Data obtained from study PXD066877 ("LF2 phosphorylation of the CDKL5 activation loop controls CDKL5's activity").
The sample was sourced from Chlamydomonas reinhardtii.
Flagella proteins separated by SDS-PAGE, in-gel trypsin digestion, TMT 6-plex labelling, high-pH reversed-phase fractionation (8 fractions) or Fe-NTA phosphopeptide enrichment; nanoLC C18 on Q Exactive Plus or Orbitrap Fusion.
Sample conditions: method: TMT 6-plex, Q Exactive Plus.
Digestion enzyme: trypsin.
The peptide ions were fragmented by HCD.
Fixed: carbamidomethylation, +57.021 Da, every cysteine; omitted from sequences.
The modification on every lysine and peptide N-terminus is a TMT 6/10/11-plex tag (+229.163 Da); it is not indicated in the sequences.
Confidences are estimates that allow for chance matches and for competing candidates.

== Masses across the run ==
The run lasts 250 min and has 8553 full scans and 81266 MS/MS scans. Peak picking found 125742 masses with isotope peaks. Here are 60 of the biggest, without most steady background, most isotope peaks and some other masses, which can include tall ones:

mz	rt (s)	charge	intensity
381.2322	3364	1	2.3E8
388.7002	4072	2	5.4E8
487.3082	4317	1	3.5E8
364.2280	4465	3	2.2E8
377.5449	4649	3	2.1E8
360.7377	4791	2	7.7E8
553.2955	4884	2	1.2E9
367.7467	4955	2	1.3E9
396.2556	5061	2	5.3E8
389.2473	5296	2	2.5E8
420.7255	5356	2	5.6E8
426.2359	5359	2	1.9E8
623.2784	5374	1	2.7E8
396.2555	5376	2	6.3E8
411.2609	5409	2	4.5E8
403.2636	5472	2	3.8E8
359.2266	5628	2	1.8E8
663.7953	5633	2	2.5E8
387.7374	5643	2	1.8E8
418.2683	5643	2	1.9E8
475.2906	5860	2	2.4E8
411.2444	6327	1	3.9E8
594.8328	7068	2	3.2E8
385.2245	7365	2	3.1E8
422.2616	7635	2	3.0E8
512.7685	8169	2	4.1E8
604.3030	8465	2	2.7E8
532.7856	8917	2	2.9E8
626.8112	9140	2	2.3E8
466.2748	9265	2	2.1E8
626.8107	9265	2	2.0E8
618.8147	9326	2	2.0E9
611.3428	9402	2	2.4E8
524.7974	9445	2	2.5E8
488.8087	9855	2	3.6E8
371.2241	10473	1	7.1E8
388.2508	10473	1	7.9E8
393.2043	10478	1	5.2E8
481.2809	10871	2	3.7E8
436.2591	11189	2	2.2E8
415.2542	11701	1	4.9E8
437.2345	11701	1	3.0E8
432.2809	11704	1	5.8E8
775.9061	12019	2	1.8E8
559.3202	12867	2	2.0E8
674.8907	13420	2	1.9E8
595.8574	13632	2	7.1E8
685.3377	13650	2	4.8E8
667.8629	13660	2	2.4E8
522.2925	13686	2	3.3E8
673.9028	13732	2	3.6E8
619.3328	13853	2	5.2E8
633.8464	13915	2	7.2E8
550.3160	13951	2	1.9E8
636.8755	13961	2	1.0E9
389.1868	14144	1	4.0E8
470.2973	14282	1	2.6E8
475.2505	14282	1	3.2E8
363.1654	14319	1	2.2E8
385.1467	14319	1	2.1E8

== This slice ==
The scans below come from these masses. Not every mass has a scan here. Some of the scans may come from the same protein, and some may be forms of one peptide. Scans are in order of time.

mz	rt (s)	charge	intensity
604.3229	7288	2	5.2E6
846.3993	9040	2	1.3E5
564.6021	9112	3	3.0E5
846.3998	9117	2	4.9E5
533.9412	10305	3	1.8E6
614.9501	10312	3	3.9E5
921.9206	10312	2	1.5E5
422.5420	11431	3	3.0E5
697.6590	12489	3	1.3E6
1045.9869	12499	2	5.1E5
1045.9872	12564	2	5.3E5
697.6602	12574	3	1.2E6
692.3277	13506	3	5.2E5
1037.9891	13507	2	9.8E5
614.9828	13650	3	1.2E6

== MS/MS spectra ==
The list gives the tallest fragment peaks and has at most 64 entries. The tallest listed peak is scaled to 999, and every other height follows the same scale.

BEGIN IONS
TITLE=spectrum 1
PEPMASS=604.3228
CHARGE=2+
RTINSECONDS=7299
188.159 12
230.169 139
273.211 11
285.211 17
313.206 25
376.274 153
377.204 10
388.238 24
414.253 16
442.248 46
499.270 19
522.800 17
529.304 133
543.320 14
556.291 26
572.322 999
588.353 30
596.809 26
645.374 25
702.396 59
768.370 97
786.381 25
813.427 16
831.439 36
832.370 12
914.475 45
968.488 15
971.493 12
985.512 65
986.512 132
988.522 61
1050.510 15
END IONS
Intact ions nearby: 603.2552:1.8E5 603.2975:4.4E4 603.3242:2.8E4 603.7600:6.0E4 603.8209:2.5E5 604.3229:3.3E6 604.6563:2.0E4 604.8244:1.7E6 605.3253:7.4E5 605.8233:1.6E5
Match: M[Oxidation]EGGPDK (probable)
Fragment annotation: y1 = 376.274, y3 = 588.353, y4 = 645.374, y5 = 702.396, y6 = 831.439, b1 = 377.204, b6 = 832.370, y6-H2O = 813.427, b2-CH4SO = 442.248, b3-CH4SO = 499.270, b4-CH4SO = 556.291, b6-CH4SO = 768.370, prec-CH4SO^2+ = 572.322, tag ion = 230.169

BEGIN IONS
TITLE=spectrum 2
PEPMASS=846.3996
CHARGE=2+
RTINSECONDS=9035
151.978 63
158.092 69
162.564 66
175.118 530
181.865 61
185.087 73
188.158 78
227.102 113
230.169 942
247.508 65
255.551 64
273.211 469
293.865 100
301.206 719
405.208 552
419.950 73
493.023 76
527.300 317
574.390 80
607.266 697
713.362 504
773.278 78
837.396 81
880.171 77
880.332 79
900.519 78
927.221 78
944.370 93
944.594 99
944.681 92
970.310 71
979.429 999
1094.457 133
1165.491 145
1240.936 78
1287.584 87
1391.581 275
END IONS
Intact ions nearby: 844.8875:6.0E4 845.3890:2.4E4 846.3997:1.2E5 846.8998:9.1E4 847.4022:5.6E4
Match: APEADGTVDSDTER (secure)
Fragment annotation: y1 = 175.118, y3 = 405.208, y5 = 607.266, y9 = 979.429, y10 = 1094.457, y11 = 1165.491, y13 = 1391.581, b1 = 301.206, b3 = 527.300, b5 = 713.362, b11 = 1287.584, y1-NH3 = 158.092, a1 = 273.211, prec-H2O^2+ = 837.396, internal-PE = 227.102, tag ion = 230.169

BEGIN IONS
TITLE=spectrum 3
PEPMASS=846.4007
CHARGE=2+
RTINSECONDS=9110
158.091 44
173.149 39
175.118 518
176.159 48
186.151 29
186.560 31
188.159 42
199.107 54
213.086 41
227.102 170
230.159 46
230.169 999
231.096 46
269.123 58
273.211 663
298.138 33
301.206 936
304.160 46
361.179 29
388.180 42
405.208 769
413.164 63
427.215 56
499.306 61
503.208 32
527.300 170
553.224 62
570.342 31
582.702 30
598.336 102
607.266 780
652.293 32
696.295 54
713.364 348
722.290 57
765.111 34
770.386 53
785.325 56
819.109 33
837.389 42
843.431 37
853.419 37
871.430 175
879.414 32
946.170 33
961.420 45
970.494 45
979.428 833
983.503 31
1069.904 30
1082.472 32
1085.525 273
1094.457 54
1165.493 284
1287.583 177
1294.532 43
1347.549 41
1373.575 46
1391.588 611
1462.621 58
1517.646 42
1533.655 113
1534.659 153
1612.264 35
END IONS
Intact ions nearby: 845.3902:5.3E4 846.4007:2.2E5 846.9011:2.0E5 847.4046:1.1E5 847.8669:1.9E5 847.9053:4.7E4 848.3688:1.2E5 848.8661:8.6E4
Same precursor as scan 2. Recurring here: that scan's b11, y1, y3, y5, y9, y10, y11 and y13.
Match: APEADGTVDSDTER (secure)
Fragment annotation: y1 = 175.118, y2 = 304.160, y3 = 405.208, y5 = 607.266, y6 = 722.290, y9 = 979.428, y10 = 1094.457, y11 = 1165.493, y12 = 1294.532, y13 = 1391.588, y13^2+ = 696.295, b1 = 301.206, b3 = 527.300, b4 = 598.336, b5 = 713.364, b6 = 770.386, b7 = 871.430, b8 = 970.494, b9 = 1085.525, b11 = 1287.583, y1-NH3 = 158.091, y3-NH3 = 388.180, y4-NH3 = 503.208, y9-H2O = 961.420, y13-H2O = 1373.575, b7-H2O = 853.419, a1 = 273.211, a3 = 499.306, a4 = 570.342, a7 = 843.431, prec-H2O^2+ = 837.389, internal-PE-CO = 199.107, internal-TE-H2O = 213.086, internal-PE = 227.102, internal-TE = 231.096, internal-PEA = 298.138, internal-PEAD = 413.164, tag ion = 230.169

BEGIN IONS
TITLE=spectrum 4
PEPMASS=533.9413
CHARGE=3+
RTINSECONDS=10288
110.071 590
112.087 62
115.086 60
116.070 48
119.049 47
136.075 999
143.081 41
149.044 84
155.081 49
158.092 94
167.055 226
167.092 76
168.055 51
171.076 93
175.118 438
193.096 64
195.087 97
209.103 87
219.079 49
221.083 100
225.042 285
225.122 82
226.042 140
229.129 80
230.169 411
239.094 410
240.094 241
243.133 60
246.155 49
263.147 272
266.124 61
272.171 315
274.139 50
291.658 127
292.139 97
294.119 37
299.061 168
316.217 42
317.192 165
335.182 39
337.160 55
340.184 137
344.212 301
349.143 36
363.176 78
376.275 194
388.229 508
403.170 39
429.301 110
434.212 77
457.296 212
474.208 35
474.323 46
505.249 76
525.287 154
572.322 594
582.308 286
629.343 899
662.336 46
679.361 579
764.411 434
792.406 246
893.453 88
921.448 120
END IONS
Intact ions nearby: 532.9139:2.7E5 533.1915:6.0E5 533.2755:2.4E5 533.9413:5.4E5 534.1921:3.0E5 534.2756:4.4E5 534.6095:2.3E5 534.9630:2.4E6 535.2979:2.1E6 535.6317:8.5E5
Match: NLDGYEPGHAAAR (secure)
Fragment annotation: y1 = 175.118, y2 = 246.155, y3 = 317.192, y4 = 388.229, y5 = 525.287, y5^2+ = 263.147, y6 = 582.308, y6^2+ = 291.658, y7 = 679.361, y7^2+ = 340.184, b1 = 344.212, b2 = 457.296, b3 = 572.322, b4 = 629.343, b5 = 792.406, b6 = 921.448, y1-NH3 = 158.092, y2-NH3 = 229.129, y7-NH3 = 662.336, a1 = 316.217, a2 = 429.301, a5 = 764.411, a6 = 893.453, internal-AA-CO = 115.086, internal-AA = 143.081, internal-PG = 155.081, internal-GH-CO = 167.092, internal-GH = 195.087, internal-HA = 209.103, internal-GHA = 266.124, internal-PGH = 292.139, internal-GHAA = 337.160, internal-PGHA = 363.176, internal-PGHAA = 434.212, internal-PGHAAA = 505.249, imm(H) = 110.071, imm(R-NH3) = 112.087, imm(Y) = 136.075, tag ion = 230.169

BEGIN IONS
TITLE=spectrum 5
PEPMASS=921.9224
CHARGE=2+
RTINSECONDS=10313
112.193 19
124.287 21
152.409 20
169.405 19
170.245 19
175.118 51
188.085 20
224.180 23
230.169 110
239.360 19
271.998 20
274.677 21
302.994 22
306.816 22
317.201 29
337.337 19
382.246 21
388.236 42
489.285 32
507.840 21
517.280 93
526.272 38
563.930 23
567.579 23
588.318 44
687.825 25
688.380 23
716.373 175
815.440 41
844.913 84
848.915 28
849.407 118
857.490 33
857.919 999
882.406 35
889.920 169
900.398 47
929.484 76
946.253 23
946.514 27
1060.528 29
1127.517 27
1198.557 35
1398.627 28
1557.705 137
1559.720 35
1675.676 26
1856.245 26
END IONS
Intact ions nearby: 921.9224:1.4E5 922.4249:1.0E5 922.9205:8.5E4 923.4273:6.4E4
Match: SAEAQVNMENAM[Oxidation]M[Oxidation]R (probable)
Fragment annotation: y1 = 175.118, b1 = 317.201, b2 = 388.236, b3 = 517.280, b4 = 588.318, b5 = 716.373, b6 = 815.440, b7 = 929.484, b8 = 1060.528, a3 = 489.285, a5 = 688.380, prec-CH4SO^2+ = 889.920, tag ion = 230.169

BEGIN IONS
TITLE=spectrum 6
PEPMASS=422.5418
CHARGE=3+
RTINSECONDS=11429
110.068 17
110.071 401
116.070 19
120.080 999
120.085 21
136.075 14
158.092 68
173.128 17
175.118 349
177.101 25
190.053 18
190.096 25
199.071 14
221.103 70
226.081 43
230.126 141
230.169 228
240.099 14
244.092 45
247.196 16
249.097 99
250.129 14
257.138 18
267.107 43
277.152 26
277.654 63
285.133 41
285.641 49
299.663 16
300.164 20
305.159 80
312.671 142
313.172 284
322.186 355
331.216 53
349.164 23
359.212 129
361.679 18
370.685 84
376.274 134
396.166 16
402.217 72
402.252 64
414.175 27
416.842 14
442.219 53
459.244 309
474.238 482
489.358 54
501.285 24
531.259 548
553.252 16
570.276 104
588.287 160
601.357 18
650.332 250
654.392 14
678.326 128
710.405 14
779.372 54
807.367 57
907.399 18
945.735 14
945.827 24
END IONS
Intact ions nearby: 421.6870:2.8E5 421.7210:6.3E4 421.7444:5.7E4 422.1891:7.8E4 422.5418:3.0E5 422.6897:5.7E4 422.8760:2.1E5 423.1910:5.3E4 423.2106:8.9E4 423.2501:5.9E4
Match: EDGFEHFR (secure)
Fragment annotation: y1 = 175.118, y2 = 322.186, y3 = 459.244, y3^2+ = 230.126, y4 = 588.287, y7 = 907.399, b1 = 359.212, b2 = 474.238, b3 = 531.259, b4 = 678.326, b5 = 807.367, y1-NH3 = 158.092, y2-NH3 = 305.159, y3-NH3 = 442.219, y4-H2O = 570.276, y4-H2O^2+ = 285.641, a1 = 331.216, a4 = 650.332, a5 = 779.372, internal-EH-H2O = 249.097, internal-HF-CO = 257.138, internal-EH = 267.107, internal-HF = 285.133, internal-FEH-H2O = 396.166, internal-FEH = 414.175, imm(H) = 110.071, imm(F) = 120.080, tag ion = 230.169

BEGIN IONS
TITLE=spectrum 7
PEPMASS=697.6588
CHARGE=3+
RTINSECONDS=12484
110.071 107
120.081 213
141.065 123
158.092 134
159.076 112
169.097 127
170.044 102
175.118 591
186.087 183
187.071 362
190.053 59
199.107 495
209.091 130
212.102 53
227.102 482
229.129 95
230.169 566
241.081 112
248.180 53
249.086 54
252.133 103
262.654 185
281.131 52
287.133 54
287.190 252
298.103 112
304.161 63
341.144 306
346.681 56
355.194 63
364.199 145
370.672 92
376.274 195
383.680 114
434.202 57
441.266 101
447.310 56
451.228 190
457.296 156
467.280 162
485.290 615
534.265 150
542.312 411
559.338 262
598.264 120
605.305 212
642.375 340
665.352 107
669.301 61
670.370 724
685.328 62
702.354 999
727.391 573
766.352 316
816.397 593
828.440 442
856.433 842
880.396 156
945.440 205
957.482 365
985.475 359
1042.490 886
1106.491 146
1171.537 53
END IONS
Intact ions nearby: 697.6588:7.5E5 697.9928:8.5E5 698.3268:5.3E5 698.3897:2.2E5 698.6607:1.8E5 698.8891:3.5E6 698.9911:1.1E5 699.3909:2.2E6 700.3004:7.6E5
Match: GPTGQGEEPENPAM[Oxidation]FER (secure)
Fragment annotation: y1 = 175.118, y2 = 304.161, y3 = 451.228, y4 = 598.264, y5 = 669.301, y6 = 766.352, y6^2+ = 383.680, y7 = 880.396, y9 = 1106.491, b1 = 287.190, b3 = 485.290, b4 = 542.312, b5 = 670.370, b6 = 727.391, b7 = 856.433, b8 = 985.475, y1-NH3 = 158.092, y2-NH3 = 287.133, y3-NH3 = 434.202, y4-CH4SO = 534.265, y5-CH4SO = 605.305, y6-CH4SO = 702.354, y7-CH4SO = 816.397, y8-CH4SO = 945.440, y9-CH4SO = 1042.490, y10-CH4SO = 1171.537, b3-H2O = 467.280, a3 = 457.296, a5 = 642.375, a7 = 828.440, a8 = 957.482, internal-TG-H2O = 141.065, internal-TG = 159.076, internal-PA = 169.097, internal-GQ = 186.087, internal-GE = 187.071, internal-PT = 199.107, internal-EP-H2O = 209.091, internal-NP = 212.102, internal-EP = 227.102, internal-PEN = 341.144, imm(F) = 120.081, tag ion = 230.169

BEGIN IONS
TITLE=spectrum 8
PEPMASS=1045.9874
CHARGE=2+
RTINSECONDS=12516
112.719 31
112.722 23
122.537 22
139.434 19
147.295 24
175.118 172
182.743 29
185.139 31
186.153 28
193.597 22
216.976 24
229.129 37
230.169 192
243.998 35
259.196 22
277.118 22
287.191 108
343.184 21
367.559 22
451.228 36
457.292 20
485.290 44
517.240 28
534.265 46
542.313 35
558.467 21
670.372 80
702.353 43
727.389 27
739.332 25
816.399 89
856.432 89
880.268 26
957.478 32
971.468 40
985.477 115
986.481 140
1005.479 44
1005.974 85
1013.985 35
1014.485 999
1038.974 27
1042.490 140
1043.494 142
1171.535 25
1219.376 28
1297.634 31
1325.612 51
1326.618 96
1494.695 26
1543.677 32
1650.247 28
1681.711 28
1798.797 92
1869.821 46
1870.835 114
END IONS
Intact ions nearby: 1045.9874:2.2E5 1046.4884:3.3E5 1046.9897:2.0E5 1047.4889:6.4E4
The same neutral mass as scan 7, in a different charge state. The peaks in common include that scan's b3, b4, b5, b6, b7, b8, y1 and y3.
Match: GPTGQGEEPENPAM[Oxidation]FER (secure)
Fragment annotation: y1 = 175.118, y3 = 451.228, b1 = 287.191, b3 = 485.290, b4 = 542.313, b5 = 670.372, b6 = 727.389, b7 = 856.432, b8 = 985.477, b11 = 1325.612, y4-CH4SO = 534.265, y6-CH4SO = 702.353, y7-CH4SO = 816.399, y9-CH4SO = 1042.490, y10-CH4SO = 1171.535, a1 = 259.196, a3 = 457.292, a8 = 957.478, prec-CH4SO^2+ = 1013.985, tag ion = 230.169, b8 isotope = 986.481, y9-CH4SO isotope = 1043.494

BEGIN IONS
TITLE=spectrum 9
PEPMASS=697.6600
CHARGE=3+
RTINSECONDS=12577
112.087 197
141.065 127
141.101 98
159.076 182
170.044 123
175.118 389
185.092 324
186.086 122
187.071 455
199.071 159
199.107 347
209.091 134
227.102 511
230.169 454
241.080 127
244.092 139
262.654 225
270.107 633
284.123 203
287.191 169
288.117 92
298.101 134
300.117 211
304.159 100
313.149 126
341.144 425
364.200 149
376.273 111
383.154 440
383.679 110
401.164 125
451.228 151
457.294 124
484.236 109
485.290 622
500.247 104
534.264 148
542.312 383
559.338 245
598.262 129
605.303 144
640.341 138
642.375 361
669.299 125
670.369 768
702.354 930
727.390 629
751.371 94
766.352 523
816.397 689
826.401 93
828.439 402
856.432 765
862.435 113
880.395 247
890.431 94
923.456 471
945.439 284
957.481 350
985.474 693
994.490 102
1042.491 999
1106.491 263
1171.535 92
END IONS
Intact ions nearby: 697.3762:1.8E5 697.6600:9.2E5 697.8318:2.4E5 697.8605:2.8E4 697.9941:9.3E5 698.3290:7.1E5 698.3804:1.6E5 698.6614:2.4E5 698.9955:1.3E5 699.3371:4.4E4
The same neutral mass as scan 8, in a different charge state. Recurring here: scan 8's b3, b4, b5, b6, b7, b8, y1 and y3.
Match: GPTGQGEEPENPAM[Oxidation]FER (secure)
Fragment annotation: y1 = 175.118, y2 = 304.159, y3 = 451.228, y4 = 598.262, y5 = 669.299, y6 = 766.352, y6^2+ = 383.679, y7 = 880.395, y9 = 1106.491, b1 = 287.191, b3 = 485.290, b4 = 542.312, b5 = 670.369, b6 = 727.390, b7 = 856.432, b8 = 985.474, y4-CH4SO = 534.264, y5-CH4SO = 605.303, y6-CH4SO = 702.354, y7-CH4SO = 816.397, y8-CH4SO = 945.439, y9-CH4SO = 1042.491, y10-CH4SO = 1171.535, a3 = 457.294, a5 = 642.375, a7 = 828.439, a8 = 957.481, internal-PEN = 341.144, imm(R-NH3) = 112.087, tag ion = 230.169

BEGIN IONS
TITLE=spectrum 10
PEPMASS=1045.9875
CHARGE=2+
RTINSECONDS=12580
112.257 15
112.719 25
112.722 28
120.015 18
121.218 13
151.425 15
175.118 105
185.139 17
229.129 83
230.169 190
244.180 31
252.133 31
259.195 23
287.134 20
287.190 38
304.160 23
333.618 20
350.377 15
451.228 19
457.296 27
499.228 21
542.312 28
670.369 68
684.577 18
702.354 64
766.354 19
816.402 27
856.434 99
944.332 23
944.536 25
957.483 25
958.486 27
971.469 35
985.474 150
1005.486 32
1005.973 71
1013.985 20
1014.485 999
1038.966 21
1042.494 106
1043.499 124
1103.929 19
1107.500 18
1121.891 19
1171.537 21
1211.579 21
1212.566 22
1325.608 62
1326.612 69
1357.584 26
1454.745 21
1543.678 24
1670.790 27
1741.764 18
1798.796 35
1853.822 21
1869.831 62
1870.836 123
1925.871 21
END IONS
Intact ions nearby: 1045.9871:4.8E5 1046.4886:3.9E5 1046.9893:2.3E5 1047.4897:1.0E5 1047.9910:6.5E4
The same precursor as scan 8. Recurring here: that scan's b1, b4, b5, b7, b8, b11, y1 and y3.
Match: GPTGQGEEPENPAM[Oxidation]FER (secure)
Fragment annotation: y1 = 175.118, y2 = 304.160, y3 = 451.228, y6 = 766.354, b1 = 287.190, b4 = 542.312, b5 = 670.369, b7 = 856.434, b8 = 985.474, b10 = 1211.579, b11 = 1325.608, y2-NH3 = 287.134, y6-CH4SO = 702.354, y7-CH4SO = 816.402, y9-CH4SO = 1042.494, y10-CH4SO = 1171.537, a1 = 259.195, a3 = 457.296, a8 = 957.483, prec-CH4SO^2+ = 1013.985, tag ion = 230.169, a8 isotope = 958.486, y9-CH4SO isotope = 1043.499, b11 isotope = 1326.612

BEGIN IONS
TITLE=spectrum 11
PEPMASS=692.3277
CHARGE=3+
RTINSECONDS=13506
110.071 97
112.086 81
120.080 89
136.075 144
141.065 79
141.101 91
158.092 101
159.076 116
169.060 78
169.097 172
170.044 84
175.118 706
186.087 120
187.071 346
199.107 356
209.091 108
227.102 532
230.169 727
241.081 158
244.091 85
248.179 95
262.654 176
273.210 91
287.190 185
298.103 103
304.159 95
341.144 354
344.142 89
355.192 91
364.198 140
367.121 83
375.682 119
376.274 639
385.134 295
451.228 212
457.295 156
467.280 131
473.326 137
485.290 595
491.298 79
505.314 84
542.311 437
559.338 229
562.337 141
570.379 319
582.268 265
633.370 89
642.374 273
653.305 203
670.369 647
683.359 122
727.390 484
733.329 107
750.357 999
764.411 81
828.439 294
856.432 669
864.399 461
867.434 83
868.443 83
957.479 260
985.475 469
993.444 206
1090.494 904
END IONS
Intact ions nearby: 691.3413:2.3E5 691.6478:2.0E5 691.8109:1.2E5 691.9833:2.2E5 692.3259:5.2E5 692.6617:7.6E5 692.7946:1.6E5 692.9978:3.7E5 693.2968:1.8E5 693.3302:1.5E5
Against scan 7, this peptide measures about 15.99 Da lighter. Recurring here: that scan's b4, b5, b6, b7, b8, y1, y2 and y3. Moved by the same mass, divided by the ion's charge: that scan's y4 to 582.268, y5 to 653.305, y6 to 750.357, y6^2+ to 375.682, y7 to 864.399.
Match: GPTGQGEEPENPAMFER (secure)
Fragment annotation: y1 = 175.118, y2 = 304.159, y3 = 451.228, y4 = 582.268, y5 = 653.305, y6 = 750.357, y6^2+ = 375.682, y7 = 864.399, y8 = 993.444, y9 = 1090.494, b1 = 287.190, b3 = 485.290, b4 = 542.311, b5 = 670.369, b6 = 727.390, b7 = 856.432, b8 = 985.475, y1-NH3 = 158.092, y6-NH3 = 733.329, b3-H2O = 467.280, a3 = 457.295, a5 = 642.374, a7 = 828.439, a8 = 957.479, internal-TG-H2O = 141.065, internal-PA-CO = 141.101, internal-TG = 159.076, internal-GE-H2O = 169.060, internal-PA = 169.097, internal-GQ = 186.087, internal-GE = 187.071, internal-PT = 199.107, internal-EP-H2O = 209.091, internal-EP = 227.102, internal-EN = 244.091, internal-PEN = 341.144, imm(R-NH3) = 112.086, imm(F) = 120.080, tag ion = 230.169

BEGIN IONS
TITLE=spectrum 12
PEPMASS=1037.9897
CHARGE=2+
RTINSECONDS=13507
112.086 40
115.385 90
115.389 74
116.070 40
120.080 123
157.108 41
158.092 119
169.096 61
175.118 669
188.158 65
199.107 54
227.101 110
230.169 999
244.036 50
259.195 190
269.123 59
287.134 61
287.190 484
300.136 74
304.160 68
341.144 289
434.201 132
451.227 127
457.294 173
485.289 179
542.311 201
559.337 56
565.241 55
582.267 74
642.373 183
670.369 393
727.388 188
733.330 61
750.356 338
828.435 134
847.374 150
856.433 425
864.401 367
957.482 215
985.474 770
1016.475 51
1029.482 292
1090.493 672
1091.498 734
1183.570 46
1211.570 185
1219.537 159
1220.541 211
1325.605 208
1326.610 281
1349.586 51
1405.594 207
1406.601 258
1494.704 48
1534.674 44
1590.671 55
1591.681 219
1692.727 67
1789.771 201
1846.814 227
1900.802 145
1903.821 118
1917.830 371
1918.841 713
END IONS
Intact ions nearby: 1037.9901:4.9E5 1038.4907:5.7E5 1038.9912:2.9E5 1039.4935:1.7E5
Same neutral mass as scan 11, at another charge and at about the same time. The peaks in common include that scan's b8, y1, y2, y3, y4, y6, y7 and y9.
Match: GPTGQGEEPENPAMFER (secure)
Fragment annotation: y1 = 175.118, y2 = 304.160, y3 = 451.227, y4 = 582.267, y6 = 750.356, y7 = 864.401, y9 = 1090.493, y10 = 1219.537, y12 = 1405.594, y14 = 1590.671, b1 = 287.190, b3 = 485.289, b4 = 542.311, b5 = 670.369, b6 = 727.388, b7 = 856.433, b8 = 985.474, b10 = 1211.570, b11 = 1325.605, y1-H2O = 157.108, y1-NH3 = 158.092, y2-NH3 = 287.134, y3-NH3 = 434.201, y4-NH3 = 565.241, y6-NH3 = 733.330, y7-NH3 = 847.374, a1 = 259.195, a3 = 457.294, a5 = 642.373, a7 = 828.435, a8 = 957.482, a10 = 1183.570, internal-PA = 169.096, internal-PT = 199.107, internal-EP = 227.101, internal-PAM = 300.136, internal-PEN = 341.144, imm(R-NH3) = 112.086, imm(F) = 120.080, tag ion = 230.169, y9 isotope = 1091.498, y10 isotope = 1220.541, b11 isotope = 1326.610, y12 isotope = 1406.601

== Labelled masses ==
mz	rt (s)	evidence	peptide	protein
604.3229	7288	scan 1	M[Oxidation]EGGPDK	Flagellar associated protein (A0A2K3D574)
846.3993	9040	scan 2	APEADGTVDSDTER	Flagellar associated protein (A0A2K3D574)
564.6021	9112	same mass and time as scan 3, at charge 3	APEADGTVDSDTER	Flagellar associated protein (A0A2K3D574)
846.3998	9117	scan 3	APEADGTVDSDTER	Flagellar associated protein (A0A2K3D574)
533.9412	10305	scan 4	NLDGYEPGHAAAR	Flagellar associated protein (A0A2K3D574)
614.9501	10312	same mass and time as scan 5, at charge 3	SAEAQVNMENAM[Oxidation]M[Oxidation]R	Flagellar associated protein (A0A2K3D574)
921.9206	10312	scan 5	SAEAQVNMENAM[Oxidation]M[Oxidation]R	Flagellar associated protein (A0A2K3D574)
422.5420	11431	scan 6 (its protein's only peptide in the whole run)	EDGFEHFR	DNA sliding clamp PCNA (A8JHX0) (rests on one peptide)
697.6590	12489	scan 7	GPTGQGEEPENPAM[Oxidation]FER	Flagellar associated protein (A0A2K3D574)
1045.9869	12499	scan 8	GPTGQGEEPENPAM[Oxidation]FER	Flagellar associated protein (A0A2K3D574)
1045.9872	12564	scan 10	GPTGQGEEPENPAM[Oxidation]FER	Flagellar associated protein (A0A2K3D574)
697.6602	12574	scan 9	GPTGQGEEPENPAM[Oxidation]FER	Flagellar associated protein (A0A2K3D574)
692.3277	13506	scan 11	GPTGQGEEPENPAMFER	Flagellar associated protein (A0A2K3D574)
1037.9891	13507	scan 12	GPTGQGEEPENPAMFER	Flagellar associated protein (A0A2K3D574)
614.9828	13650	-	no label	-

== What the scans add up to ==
- Scans 1, 2, 3, 4, 5, 7, 8, 9, 10, 11 and 12: 5 peptides of Flagellar associated protein (CHLRE_12g536600v5, A0A2K3D574). These scans cover residues 348-360, 1032-1045, 1276-1292, 2234-2247 and 2430-2436 of its 2520 residues.